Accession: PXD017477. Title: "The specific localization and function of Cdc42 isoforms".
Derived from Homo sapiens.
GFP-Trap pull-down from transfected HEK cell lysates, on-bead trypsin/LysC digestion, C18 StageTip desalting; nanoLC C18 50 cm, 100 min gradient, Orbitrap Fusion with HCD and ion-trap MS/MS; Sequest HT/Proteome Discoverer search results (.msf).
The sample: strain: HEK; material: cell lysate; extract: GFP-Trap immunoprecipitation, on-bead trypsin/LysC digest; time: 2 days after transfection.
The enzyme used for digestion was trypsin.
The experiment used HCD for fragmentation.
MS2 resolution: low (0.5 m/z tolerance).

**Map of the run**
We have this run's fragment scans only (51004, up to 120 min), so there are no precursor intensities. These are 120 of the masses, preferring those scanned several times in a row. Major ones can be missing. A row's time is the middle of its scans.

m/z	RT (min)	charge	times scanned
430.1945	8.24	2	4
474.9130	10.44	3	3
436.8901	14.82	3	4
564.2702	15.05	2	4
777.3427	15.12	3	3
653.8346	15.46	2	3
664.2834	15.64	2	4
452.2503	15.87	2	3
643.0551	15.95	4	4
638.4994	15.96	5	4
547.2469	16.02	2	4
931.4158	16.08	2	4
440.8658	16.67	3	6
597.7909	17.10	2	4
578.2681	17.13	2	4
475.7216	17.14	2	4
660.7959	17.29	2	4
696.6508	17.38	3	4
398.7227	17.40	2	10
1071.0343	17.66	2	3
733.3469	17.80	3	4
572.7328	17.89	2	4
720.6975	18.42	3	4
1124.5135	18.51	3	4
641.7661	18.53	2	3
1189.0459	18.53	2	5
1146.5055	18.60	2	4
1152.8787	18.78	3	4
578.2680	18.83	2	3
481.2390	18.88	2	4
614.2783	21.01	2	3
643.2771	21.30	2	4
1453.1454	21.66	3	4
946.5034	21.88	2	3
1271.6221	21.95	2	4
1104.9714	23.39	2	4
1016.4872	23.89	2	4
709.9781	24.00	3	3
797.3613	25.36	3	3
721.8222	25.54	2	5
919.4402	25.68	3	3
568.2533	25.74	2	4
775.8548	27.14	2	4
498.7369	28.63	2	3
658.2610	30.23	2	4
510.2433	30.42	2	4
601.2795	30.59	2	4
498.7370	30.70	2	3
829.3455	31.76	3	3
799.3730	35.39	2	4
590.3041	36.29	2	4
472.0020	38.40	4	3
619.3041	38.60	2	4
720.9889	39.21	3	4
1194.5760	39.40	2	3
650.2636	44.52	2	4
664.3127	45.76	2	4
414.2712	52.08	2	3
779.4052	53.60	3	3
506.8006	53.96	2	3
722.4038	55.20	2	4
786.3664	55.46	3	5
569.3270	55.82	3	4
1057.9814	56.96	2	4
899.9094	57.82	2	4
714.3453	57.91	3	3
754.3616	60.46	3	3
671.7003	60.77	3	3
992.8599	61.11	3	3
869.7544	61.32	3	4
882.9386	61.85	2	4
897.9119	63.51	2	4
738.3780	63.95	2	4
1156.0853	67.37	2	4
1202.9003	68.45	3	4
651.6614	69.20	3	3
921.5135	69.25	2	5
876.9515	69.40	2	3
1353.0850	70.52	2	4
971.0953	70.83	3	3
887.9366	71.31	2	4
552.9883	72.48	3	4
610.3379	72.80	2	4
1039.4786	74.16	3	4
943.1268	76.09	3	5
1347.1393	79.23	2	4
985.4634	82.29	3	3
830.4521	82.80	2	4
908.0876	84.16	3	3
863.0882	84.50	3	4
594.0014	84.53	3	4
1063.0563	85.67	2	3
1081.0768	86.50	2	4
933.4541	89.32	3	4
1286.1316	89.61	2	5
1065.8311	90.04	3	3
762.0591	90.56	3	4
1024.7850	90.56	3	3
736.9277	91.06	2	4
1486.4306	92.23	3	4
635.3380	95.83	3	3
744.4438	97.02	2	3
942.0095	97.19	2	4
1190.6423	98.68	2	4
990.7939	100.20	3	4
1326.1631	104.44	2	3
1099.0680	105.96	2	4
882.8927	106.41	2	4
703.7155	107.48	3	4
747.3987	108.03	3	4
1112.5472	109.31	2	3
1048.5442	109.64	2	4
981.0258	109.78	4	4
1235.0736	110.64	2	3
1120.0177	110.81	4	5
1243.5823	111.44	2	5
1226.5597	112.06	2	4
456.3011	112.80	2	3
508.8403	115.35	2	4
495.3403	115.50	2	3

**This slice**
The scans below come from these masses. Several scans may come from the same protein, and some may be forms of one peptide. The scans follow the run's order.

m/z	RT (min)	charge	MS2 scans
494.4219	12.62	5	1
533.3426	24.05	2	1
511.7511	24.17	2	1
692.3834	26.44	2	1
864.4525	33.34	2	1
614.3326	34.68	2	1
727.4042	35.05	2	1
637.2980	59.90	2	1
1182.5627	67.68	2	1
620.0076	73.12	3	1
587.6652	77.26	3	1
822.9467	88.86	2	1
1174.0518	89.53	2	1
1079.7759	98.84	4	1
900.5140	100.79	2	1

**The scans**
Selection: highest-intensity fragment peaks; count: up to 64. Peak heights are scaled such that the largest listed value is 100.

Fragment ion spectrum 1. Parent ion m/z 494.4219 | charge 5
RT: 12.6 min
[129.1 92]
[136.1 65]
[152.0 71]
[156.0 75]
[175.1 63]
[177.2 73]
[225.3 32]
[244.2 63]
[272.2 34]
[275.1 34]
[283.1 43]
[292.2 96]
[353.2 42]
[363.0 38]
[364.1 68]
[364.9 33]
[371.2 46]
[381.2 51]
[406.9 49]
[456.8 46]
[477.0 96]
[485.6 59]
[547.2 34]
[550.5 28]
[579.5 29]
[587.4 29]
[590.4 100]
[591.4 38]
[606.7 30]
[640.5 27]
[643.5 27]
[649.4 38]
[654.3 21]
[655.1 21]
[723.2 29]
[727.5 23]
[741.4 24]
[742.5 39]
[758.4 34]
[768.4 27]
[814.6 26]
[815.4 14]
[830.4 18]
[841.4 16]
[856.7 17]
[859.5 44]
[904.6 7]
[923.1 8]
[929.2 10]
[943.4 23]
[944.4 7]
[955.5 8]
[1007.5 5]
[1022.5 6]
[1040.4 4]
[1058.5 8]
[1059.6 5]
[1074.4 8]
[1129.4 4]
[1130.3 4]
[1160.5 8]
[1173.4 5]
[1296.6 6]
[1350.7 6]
Leading candidate: RSHSDASVGSHSSTESEHGSSSPR [0.99]
From: Dynamin-binding protein (DNMBP, Q6XZF7)
Fragment matches:
ion	m/z
y6	590.4
b5^2	292.2
a1	129.1
y7^2 or b3-17	364.1
y1	175.1
b2	244.2
b3	381.2
b7^2	371.2
a3	353.2
y22^3 or y14^2	742.5
y6 iso1	591.4
y2	272.2
y11^2	587.4
b7-18	723.2
y16^2	814.6
b7	741.4
y7	727.5
y9	943.4
b6	654.3
y9 iso1	944.4
y11	1173.4

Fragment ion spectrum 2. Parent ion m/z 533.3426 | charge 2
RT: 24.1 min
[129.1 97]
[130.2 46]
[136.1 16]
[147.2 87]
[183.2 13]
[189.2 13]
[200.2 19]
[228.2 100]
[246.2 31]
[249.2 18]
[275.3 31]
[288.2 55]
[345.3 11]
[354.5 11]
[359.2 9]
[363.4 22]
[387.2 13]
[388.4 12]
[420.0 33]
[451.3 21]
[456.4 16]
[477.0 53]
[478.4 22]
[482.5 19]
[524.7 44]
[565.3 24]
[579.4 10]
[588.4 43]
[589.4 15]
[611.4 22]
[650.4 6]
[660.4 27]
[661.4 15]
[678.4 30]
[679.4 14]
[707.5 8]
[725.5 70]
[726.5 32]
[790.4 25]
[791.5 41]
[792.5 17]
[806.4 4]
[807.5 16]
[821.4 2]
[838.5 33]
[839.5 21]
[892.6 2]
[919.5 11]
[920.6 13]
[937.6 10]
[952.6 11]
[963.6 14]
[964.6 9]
Leading candidate: LNIHSIIKK [0.99]
From: Dynamin-binding protein (DNMBP, Q6XZF7)
Fragment matches:
ion	m/z
b2	228.2
y1-18	129.1
y1	147.2
y6	725.5
y8^2	477.0
parent-18^2	524.7
y5	588.4
b7	791.5
y7	838.5
y7^2	420.0
y6 iso1	726.5
y2	275.3
b6	678.4
b6-18	660.4
b5	565.3
y6^2	363.4
b4	478.4
y7 iso1	839.5
a2	200.2
b7 iso1	792.5
y5 iso1	589.4
b6 iso1	679.4
y8	952.6
b8	919.5
y6-18	707.5
a6	650.4

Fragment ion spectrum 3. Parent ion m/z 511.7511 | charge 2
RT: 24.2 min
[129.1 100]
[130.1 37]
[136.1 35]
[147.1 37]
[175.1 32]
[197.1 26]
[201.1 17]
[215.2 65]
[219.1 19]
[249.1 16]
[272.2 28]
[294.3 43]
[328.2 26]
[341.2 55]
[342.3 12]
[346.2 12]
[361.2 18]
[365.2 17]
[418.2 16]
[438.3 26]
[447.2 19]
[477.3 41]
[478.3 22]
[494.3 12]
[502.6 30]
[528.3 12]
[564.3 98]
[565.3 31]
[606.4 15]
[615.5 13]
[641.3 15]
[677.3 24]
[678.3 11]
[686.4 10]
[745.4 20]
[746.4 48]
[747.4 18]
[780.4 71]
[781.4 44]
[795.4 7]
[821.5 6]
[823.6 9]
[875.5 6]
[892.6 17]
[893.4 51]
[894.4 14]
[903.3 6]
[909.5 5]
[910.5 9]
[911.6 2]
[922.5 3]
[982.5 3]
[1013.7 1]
Leading candidate: ELCLSSQSR [0.90]
From: Dynamin-binding protein (DNMBP, Q6XZF7)
Fragment matches:
ion	m/z
y5	564.3
y7	780.4
a2	215.2
y8	893.4
y7 iso1	781.4
y4	477.3
y1	175.1
y5 iso1	565.3
parent-18^2	502.6
b3-18	328.2
y8-18^2	438.3
y6	677.3
y8^2	447.2
y8 iso1	894.4
b3	346.2
b5-18	528.3
y6 iso1	678.3
y8-18	875.5

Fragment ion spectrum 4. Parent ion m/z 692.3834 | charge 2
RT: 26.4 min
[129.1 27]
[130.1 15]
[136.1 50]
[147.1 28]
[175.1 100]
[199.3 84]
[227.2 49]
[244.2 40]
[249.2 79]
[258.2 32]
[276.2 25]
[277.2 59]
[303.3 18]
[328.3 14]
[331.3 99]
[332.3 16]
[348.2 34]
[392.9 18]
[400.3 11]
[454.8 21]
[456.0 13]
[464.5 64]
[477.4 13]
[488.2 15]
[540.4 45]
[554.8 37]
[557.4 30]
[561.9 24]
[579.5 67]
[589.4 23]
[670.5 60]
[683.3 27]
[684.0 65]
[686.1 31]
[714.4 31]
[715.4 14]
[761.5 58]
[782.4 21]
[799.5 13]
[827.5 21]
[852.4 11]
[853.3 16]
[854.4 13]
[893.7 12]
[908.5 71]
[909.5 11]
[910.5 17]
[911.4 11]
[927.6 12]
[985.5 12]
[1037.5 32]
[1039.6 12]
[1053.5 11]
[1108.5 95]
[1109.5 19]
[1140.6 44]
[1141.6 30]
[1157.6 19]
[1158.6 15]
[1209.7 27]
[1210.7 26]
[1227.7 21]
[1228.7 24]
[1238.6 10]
Leading candidate: LITEQELPERR [0.99]
From: Dynamin-binding protein (DNMBP, Q6XZF7)
Fragment matches:
ion	m/z
y1	175.1
y2	331.3
a2	199.3
y9^2	579.5
y7^2	464.5
y5	670.5
b2	227.2
y4-17	540.4
b6	714.4
y4	557.4
parent-18^2	683.3
b10	1209.7
b7	827.5
y9	1157.6
y9 iso1	1158.6
b6 iso1	715.4
b3	328.3
y6	799.5
y8-17	1039.6
y7	927.6
b9	1053.5
y6^2	400.3

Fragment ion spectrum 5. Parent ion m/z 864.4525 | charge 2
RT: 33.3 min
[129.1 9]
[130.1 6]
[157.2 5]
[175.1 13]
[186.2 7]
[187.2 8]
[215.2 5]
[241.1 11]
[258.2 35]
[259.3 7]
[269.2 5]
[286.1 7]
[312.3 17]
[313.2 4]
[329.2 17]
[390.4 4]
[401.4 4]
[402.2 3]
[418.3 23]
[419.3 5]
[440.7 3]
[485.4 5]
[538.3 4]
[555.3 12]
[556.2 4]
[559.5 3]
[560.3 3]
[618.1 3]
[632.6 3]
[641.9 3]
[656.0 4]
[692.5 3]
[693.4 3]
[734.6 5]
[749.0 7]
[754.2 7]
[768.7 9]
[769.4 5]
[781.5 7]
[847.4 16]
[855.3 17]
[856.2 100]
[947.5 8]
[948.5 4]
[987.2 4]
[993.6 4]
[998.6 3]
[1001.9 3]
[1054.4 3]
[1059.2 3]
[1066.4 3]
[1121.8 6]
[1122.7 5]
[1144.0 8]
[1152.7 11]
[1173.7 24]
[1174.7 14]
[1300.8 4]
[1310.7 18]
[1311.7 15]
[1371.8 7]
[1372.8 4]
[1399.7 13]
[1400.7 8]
Leading candidate: NFRHPEIVGYSVPGR [0.99]
From: Dynamin-binding protein (DNMBP, Q6XZF7)
Fragment matches:
ion	m/z
y11	1173.7
b3	418.3
y12	1310.7
parent-18^2	855.3
y3-17	312.3
y3	329.2
y12 iso1	1311.7
y11 iso1	1174.7
b12	1399.7
y1	175.1
b4	555.3
y9	947.5
b12 iso1	1400.7
b6	781.5
a12	1371.8
y2-17	215.2
b3 iso1	419.3
y1-18	157.2
b4-17	538.3
y12^2	656.0
b4 iso1	556.2
b8	993.6
y9 iso1	948.5
b11	1300.8
a3	390.4

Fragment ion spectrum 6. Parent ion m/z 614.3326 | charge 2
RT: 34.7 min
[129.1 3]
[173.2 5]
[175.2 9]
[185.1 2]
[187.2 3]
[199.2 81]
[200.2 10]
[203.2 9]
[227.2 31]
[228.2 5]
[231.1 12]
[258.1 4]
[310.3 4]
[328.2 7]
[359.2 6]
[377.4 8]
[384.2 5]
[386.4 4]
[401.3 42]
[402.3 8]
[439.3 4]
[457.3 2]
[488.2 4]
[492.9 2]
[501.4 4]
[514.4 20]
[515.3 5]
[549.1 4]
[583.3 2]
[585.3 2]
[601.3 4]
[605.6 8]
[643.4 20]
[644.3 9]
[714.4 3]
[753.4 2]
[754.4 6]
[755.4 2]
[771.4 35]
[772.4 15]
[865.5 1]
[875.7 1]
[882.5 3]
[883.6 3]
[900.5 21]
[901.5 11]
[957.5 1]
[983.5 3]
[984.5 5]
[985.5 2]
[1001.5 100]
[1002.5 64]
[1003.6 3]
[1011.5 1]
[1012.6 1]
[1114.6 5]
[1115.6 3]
Against scan 4, the neutral mass is about 156.10 Da lighter. Shared peaks include that scan's b2, b3, b6 and y1. Moved by the same mass, divided by the ion's charge: scan 4's y4 to 401.3 (y3 here), y5 to 514.4 (y4 here), y6 to 643.4 (y5 here), y7 to 771.4 (y6 here), y7^2 to 386.4 (y6^2 here).
Leading candidate: LITEQELPER [0.99]
From: Dynamin-binding protein (DNMBP, Q6XZF7)
Fragment matches:
ion	m/z
y8	1001.5
a2	199.2
y8 iso1	1002.5
y3	401.3
y6	771.4
b2	227.2
y7	900.5
y5	643.4
y4	514.4
y6 iso1	772.4
y7 iso1	901.5
y1	175.2
y5 iso1	644.3
parent-18^2	605.6
y3 iso1	402.3
y6-18^2	377.4
b3	328.2
y6-17	754.4
y4 iso1	515.3
y3-17	384.2
y9	1114.6
y8-17	984.5
y6^2	386.4
b3-18	310.3
b4-18	439.3
y8^2	501.4
y9 iso1	1115.6
y7-18	882.5
b6	714.4
y8-18	983.5
b5	585.3
b4	457.3
y6-17 iso1	755.4
y8-17 iso1	985.5
y6-18	753.4

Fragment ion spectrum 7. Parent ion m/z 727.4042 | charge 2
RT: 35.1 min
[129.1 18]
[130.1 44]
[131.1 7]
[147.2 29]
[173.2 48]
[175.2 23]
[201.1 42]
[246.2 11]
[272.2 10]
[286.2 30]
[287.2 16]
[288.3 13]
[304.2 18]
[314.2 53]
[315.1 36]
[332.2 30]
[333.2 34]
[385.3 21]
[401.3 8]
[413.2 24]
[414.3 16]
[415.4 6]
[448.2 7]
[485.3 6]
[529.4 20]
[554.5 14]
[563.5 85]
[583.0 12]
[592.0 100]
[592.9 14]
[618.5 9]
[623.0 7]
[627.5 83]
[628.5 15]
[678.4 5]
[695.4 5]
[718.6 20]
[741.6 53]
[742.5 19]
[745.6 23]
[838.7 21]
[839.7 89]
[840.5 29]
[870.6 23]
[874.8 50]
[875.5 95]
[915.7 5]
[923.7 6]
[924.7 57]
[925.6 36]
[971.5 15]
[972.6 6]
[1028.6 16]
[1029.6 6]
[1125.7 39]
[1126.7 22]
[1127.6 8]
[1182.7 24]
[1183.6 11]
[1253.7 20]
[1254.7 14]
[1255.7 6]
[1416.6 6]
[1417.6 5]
Leading candidate: SLAGPGTEPDKILR [0.99]
From: Dynamin-binding protein (DNMBP, Q6XZF7)
Fragment matches:
ion	m/z
y11^2	592.0
y10^2	563.5
y12^2	627.5
y6	741.6
a2	173.2
b2	201.1
y10	1125.7
y11	1182.7
y7	870.6
y1	175.2
y10 iso1	1126.7
parent-18^2	718.6
y4	529.4
y12	1253.7
y6 iso1	742.5
y9	1028.6
y8	971.5
y10-18^2	554.5
y12 iso1	1254.7
y2	288.3
y11-18^2	583.0
y11 iso1	1183.6
b3	272.2
y12-18^2	618.5
y3	401.3
y8 iso1	972.6
y9 iso1	1029.6
b8-18	695.4

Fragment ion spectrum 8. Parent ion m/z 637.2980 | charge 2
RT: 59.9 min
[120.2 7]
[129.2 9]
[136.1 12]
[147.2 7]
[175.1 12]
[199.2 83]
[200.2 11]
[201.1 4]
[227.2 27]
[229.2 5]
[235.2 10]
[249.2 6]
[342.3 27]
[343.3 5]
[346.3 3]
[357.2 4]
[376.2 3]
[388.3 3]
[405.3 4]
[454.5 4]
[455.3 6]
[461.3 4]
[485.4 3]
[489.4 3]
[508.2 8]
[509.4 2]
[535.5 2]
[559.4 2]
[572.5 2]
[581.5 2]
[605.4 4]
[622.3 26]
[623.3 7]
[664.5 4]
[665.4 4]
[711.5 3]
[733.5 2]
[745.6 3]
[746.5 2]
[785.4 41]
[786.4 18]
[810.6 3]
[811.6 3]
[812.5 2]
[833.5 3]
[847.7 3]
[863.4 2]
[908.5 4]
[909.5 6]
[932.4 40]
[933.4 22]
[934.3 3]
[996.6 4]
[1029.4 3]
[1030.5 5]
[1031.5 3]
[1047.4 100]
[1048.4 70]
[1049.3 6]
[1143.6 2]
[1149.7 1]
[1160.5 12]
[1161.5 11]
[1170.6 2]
Leading candidate: LLDFYNCTER [0.90]
From: Dynamin-binding protein (DNMBP, Q6XZF7)
Fragment matches:
ion	m/z
y8	1047.4
a2	199.2
y8 iso1	1048.4
y6	785.4
y7	932.4
b2	227.2
b3	342.3
y5	622.3
y7 iso1	933.4
y6 iso1	786.4
y9	1160.5
y1	175.1
imm. Y	136.1
y9 iso1	1161.5
y4	508.2
imm. F	120.2
y5 iso1	623.3
y8-17	1030.5
y3	405.3
a4	461.3
b4	489.4
y8-18	1029.4
y8-17 iso1	1031.5
y4 iso1	509.4
y9-17	1143.6

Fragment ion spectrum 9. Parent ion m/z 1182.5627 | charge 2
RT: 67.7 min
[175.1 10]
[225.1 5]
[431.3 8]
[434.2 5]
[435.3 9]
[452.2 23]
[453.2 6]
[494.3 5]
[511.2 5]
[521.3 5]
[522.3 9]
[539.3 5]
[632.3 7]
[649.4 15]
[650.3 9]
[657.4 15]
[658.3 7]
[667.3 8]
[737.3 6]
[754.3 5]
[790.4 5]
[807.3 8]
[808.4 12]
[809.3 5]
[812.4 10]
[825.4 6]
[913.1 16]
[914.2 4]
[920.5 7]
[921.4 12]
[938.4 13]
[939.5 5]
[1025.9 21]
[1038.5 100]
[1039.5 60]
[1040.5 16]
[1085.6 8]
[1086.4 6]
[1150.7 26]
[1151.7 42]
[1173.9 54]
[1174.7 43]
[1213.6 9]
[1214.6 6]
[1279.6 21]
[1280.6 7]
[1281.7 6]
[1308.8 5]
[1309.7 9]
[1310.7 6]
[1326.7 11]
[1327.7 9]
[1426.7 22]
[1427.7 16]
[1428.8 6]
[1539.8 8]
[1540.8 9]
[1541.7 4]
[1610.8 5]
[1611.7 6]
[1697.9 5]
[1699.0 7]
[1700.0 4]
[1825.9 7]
Leading candidate: QWHSQSALFQIPEYSMGQAR [0.99]
From: Dynamin-binding protein (DNMBP, Q6XZF7)
Fragment matches:
ion	m/z
y9	1038.5
y9 iso1	1039.5
parent-18^2	1173.9
y10	1151.7
b3	452.2
y12	1426.7
y11	1279.6
y18^2	1025.9
y12 iso1	1427.7
y6 or b5-18	649.4
b8	938.4
b8-17	921.4
b7-17	808.4
b11	1326.7
y1	175.1
y7	812.4
b3-17	435.3
b11 iso1	1327.7
b10	1213.6
b4-17	522.3
b11-17	1309.7
y13 iso1	1540.8
y4	431.3
y13	1539.8
b7-18	807.3
b9	1085.6
b5	667.3
y11 iso1	1280.6
y16	1825.9
b8-18	920.5
y6-17	632.3
b11-17 iso1	1310.7
b9 iso1	1086.4
b10 iso1	1214.6
b7	825.4
y14 iso1	1611.7
b6-17	737.3
b3 iso1	453.2
b8 iso1	939.5
b3-18	434.2
b7-17 iso1	809.3
a4	511.2
b6	754.3
y14	1610.8
b4-18	521.3
b4	539.3
b11-18	1308.8

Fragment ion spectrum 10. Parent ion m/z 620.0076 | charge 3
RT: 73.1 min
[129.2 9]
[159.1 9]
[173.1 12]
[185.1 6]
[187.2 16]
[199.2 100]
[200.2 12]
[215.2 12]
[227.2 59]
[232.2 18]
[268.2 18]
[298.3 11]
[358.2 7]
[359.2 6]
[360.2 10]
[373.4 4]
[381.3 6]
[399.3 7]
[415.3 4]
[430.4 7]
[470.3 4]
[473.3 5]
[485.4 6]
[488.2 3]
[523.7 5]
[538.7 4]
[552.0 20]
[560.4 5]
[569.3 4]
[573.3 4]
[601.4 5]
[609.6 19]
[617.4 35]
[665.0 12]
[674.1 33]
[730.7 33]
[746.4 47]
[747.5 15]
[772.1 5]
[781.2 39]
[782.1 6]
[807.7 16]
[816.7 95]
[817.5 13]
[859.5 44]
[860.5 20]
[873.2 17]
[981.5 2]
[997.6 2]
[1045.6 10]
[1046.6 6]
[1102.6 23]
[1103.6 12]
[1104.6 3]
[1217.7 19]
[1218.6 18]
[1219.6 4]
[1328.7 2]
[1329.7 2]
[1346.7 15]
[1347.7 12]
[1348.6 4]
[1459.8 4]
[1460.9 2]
Leading candidate: ILATLEDGWLEGSLKGR [0.99]
From: Dynamin-binding protein (DNMBP, Q6XZF7)
Fragment matches:
ion	m/z
a2	199.2
y15^2	816.7
b2	227.2
y7	746.4
y8	859.5
y14^2	781.2
y6	617.4
y13^2	730.7
y12^2	674.1
y10	1102.6
y8 iso1	860.5
y10^2	552.0
y11^2	609.6
y11	1217.7
y2	232.2
y11 iso1	1218.6
y16^2	873.2
y15-18^2	807.7
y7 iso1	747.5
y12	1346.7
y10 iso1	1103.6
y2-17	215.2
y12 iso1	1347.7
y12-18^2	665.0
b3	298.3
y3	360.2
y9	1045.6
imm. W	159.1
b4	399.3
y8^2	430.4
y9 iso1	1046.6
b4-18	381.3
y14-18^2	772.1
y4	473.3
y5	560.4
y13	1459.8
y13 iso1	1460.9
b9-18	981.5

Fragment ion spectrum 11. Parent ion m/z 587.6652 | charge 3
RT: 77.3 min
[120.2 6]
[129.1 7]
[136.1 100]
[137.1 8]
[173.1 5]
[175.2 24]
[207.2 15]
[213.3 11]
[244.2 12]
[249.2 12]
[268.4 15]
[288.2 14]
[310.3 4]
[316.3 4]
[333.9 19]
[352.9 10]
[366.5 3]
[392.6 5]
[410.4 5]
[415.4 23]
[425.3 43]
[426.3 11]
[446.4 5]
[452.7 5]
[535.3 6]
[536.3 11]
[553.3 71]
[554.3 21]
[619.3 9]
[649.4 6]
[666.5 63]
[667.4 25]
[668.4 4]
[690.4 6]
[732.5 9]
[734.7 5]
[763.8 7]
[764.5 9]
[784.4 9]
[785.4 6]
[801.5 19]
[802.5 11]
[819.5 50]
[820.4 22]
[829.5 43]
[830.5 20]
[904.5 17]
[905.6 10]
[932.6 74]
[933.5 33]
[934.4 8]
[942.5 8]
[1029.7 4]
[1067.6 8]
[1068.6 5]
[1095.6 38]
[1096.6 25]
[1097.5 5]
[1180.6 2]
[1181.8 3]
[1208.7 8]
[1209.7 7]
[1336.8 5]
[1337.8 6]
Leading candidate: SFIRDLSLYLQHIR [0.99]
From: Dynamin-binding protein (DNMBP, Q6XZF7)
Fragment matches:
ion	m/z
imm. Y	136.1
b8	932.6
y4	553.3
y5	666.5
b7	819.5
y6	829.5
y3	425.3
b9	1095.6
b8 iso1	933.5
b9 iso1	1096.6
y5 iso1	667.4
y1	175.2
y6^2	415.4
b7 iso1	820.4
y4 iso1	554.3
y6 iso1	830.5
b7-18	801.5
y5^2	333.9
a2	207.2
y2	288.2
y3^2	213.3
y3 iso1	426.3
y4-17	536.3
b7-18 iso1	802.5
b5	619.3
b6	732.5
b10	1208.7
y7	942.5
b10 iso1	1209.7
y5-17	649.4
y4-18	535.3
imm. F	120.2
b11	1336.8
b7^2	410.4
y8	1029.7
b5^2	310.3

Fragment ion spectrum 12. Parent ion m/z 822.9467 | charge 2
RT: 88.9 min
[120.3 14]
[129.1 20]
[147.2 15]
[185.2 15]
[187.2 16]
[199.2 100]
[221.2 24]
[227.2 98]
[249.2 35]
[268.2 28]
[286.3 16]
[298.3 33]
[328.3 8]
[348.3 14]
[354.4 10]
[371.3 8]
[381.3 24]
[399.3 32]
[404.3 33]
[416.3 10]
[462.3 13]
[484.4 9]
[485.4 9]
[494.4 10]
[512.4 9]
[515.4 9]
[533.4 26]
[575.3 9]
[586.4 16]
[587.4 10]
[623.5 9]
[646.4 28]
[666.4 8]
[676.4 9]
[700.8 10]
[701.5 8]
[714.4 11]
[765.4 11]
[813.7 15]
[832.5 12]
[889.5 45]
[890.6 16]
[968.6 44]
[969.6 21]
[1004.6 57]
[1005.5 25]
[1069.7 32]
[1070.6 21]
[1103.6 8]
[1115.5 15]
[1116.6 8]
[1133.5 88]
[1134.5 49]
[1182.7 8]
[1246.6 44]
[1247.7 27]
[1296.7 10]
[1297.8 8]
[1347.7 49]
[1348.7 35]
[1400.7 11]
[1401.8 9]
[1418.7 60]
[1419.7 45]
Against scan 10, this peptide measures about 213.12 Da lighter. Shared peaks include that scan's b2, b3 and b4. Moved by the same mass: that scan's y3 to 147.2 (y1 here), y6 to 404.3 (y4 here), y7 to 533.4 (y5 here), y8 to 646.4 (y6 here), y9 to 832.5 (y7 here).
Leading candidate: ILATLEDGWLEGSLK [0.99]
From: Dynamin-binding protein (DNMBP, Q6XZF7)
Fragment matches:
ion	m/z
a2	199.2
b2	227.2
y10	1133.5
y13	1418.7
y9	1004.6
y12	1347.7
y10 iso1	1134.5
y13 iso1	1419.7
y8	889.5
y11	1246.6
y12 iso1	1348.7
b3	298.3
y4	404.3
b4	399.3
y6	646.4
y11 iso1	1247.7
y5	533.4
y9 iso1	1005.5
b4-18	381.3
y1-18	129.1
y8 iso1	890.6
y10-18	1115.5
y1	147.2
y7	832.5
y13-18	1400.7
b5-18	494.4
a5	484.4
b5	512.4
a4	371.3

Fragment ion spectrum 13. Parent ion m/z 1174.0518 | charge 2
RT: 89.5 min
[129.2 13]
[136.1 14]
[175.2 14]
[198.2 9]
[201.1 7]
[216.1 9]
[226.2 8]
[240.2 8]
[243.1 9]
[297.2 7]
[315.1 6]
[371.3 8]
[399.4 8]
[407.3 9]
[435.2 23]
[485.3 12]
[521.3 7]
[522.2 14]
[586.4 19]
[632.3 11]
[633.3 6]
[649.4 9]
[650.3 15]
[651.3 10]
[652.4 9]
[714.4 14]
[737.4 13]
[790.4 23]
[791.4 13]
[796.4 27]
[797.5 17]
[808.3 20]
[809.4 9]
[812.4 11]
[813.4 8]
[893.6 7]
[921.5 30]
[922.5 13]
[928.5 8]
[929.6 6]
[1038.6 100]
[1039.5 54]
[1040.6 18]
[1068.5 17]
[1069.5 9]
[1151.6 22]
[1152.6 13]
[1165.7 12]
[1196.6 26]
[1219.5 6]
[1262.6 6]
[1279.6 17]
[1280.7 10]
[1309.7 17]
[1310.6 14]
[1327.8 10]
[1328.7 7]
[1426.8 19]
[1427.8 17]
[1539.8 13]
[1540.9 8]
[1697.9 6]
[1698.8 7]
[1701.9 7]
Compared with scan 9, this peptide measures about 17.02 Da lighter. The peaks in common include that scan's y1, y7, y9, y10, y11, y12 and y13. Moved by the same mass: scan 9's b3 to 435.2, b4 to 522.2, b5 to 650.3, b6 to 737.4, b7 to 808.3.
Leading candidate: [Gln->pyro-Glu]-QWHSQSALFQIPEYSMGQAR [0.99]
From: Dynamin-binding protein (DNMBP, Q6XZF7)
Fragment matches:
ion	m/z
y9	1038.6
y9 iso1	1039.5
b8	921.5
b10	1196.6
b3	435.2
b7-18	790.4
y10	1151.6
b7	808.3
y12	1426.8
b11	1309.7
y12 iso1	1427.8
b9	1068.5
y11	1279.6
b5	650.3
imm. Y	136.1
b11 iso1	1310.6
b4	522.2
y1	175.2
y10 iso1	1152.6
y13	1539.8
b8 iso1	922.5
b6	737.4
y7	812.4
b5-18 or y6-17	632.3
y11 iso1	1280.7
y6	649.4
b9 iso1	1069.5
b7 iso1	809.4
a3	407.3
y13 iso1	1540.9
b14	1698.8
y11-17	1262.6
y15	1697.9

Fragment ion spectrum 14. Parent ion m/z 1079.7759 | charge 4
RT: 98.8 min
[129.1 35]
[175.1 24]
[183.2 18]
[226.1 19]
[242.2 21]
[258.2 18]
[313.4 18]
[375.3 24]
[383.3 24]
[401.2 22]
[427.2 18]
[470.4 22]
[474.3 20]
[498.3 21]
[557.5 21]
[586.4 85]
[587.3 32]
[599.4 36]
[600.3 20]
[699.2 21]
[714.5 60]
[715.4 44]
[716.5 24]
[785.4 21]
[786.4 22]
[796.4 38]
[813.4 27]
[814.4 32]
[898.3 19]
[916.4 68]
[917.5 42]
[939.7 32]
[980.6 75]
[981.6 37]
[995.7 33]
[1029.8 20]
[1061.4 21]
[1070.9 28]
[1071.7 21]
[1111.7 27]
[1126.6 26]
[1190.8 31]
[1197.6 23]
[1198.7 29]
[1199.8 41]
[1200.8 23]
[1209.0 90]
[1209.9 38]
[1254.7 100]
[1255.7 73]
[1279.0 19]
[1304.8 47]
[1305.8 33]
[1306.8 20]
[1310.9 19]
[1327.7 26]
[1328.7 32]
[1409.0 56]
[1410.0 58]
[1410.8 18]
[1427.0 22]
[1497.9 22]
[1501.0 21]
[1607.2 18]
Leading candidate: SPGVEWEMPLATDSPTSDPTEVVNGISSQPQVPFHPNLQK [0.90]
From: Dynamin-binding protein (DNMBP, Q6XZF7)
Fragment matches:
ion	m/z
y22^2	1209.0
y8	980.6
b8	916.4
y26^2	1409.0
y11	1304.8
b8 iso1	917.5
y8 iso1	981.6
y5	599.4
y1-18	129.1
y11 iso1	1305.8
y18^2	995.7
y26^3	939.7
b10	1126.6
b11	1197.6
b5	470.4
b29-18^2	1497.9
b7	785.4
y28-18^2 or b14	1501.0
b3	242.2
b8-18	898.3
y2-17	258.2

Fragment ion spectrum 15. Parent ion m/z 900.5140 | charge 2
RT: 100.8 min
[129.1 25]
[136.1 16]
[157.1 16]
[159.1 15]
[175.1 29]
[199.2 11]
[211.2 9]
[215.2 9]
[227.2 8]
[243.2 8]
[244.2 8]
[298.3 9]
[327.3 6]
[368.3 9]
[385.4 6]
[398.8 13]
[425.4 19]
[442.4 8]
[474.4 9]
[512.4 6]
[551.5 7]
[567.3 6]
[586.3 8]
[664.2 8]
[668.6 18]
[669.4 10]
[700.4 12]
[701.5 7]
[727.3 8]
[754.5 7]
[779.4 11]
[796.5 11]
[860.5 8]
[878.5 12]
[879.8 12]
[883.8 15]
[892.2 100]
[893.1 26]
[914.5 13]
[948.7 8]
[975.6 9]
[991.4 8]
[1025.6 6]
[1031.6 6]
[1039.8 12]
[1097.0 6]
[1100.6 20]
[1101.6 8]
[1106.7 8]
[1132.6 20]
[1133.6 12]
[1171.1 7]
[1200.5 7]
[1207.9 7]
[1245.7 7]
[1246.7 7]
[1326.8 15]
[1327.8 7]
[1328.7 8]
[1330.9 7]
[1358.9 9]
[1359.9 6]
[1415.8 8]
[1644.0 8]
Leading candidate: RGIFPEGFVELLGPLR [0.99]
From: Dynamin-binding protein (DNMBP, Q6XZF7)
Fragment matches:
ion	m/z
y1	175.1
a1	129.1
y10	1100.6
b10	1132.6
y4-17	425.4
y6	668.6
y1-18	157.1
y12	1326.8
y8-18	878.5
b6	700.4
b10 iso1	1133.6
y7-18	779.4
y6 iso1	669.4
b4	474.4
b12	1358.9
a9	975.6
y3-17	368.3
y10 iso1	1101.6
y4	442.4
y12^2	664.2
b13	1415.8
y15	1644.0
b11	1245.7
a12	1330.9
y12 iso1	1327.8
b11 iso1	1246.7
b6 iso1	701.5
b3	327.3
y3	385.4
y9-18	1025.6
b12 iso1	1359.9

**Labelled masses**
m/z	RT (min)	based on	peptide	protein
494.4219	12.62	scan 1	RSHSDASVGSHSSTESEHGSSSPR	DNMBP
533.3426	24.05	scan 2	LNIHSIIKK	DNMBP
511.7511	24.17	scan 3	ELCLSSQSR	DNMBP
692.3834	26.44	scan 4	LITEQELPERR	DNMBP
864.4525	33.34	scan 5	NFRHPEIVGYSVPGR	DNMBP
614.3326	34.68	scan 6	LITEQELPER	DNMBP
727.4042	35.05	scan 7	SLAGPGTEPDKILR	DNMBP
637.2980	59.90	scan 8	LLDFYNCTER	DNMBP
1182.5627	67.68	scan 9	QWHSQSALFQIPEYSMGQAR	DNMBP
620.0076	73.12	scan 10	ILATLEDGWLEGSLKGR	DNMBP
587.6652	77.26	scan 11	SFIRDLSLYLQHIR	DNMBP
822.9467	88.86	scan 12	ILATLEDGWLEGSLK	DNMBP
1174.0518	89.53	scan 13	[Gln->pyro-Glu]-QWHSQSALFQIPEYSMGQAR	DNMBP
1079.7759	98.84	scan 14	SPGVEWEMPLATDSPTSDPTEVVNGISSQPQVPFHPNLQK	DNMBP
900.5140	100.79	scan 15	RGIFPEGFVELLGPLR	DNMBP

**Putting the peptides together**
- Scans 1, 2, 3, 4, 5, 6, 7, 8, 9, 10, 11, 12, 13, 14 and 15: 14 peptides of Dynamin-binding protein (DNMBP, Q6XZF7). These scans cover residues 123-151, 191-206, 272-288, 387-426, 562-575, 595-605, 992-1000, 1039-1052, 1128-1137, 1350-1373 and 1468-1482 of its 1577 residues.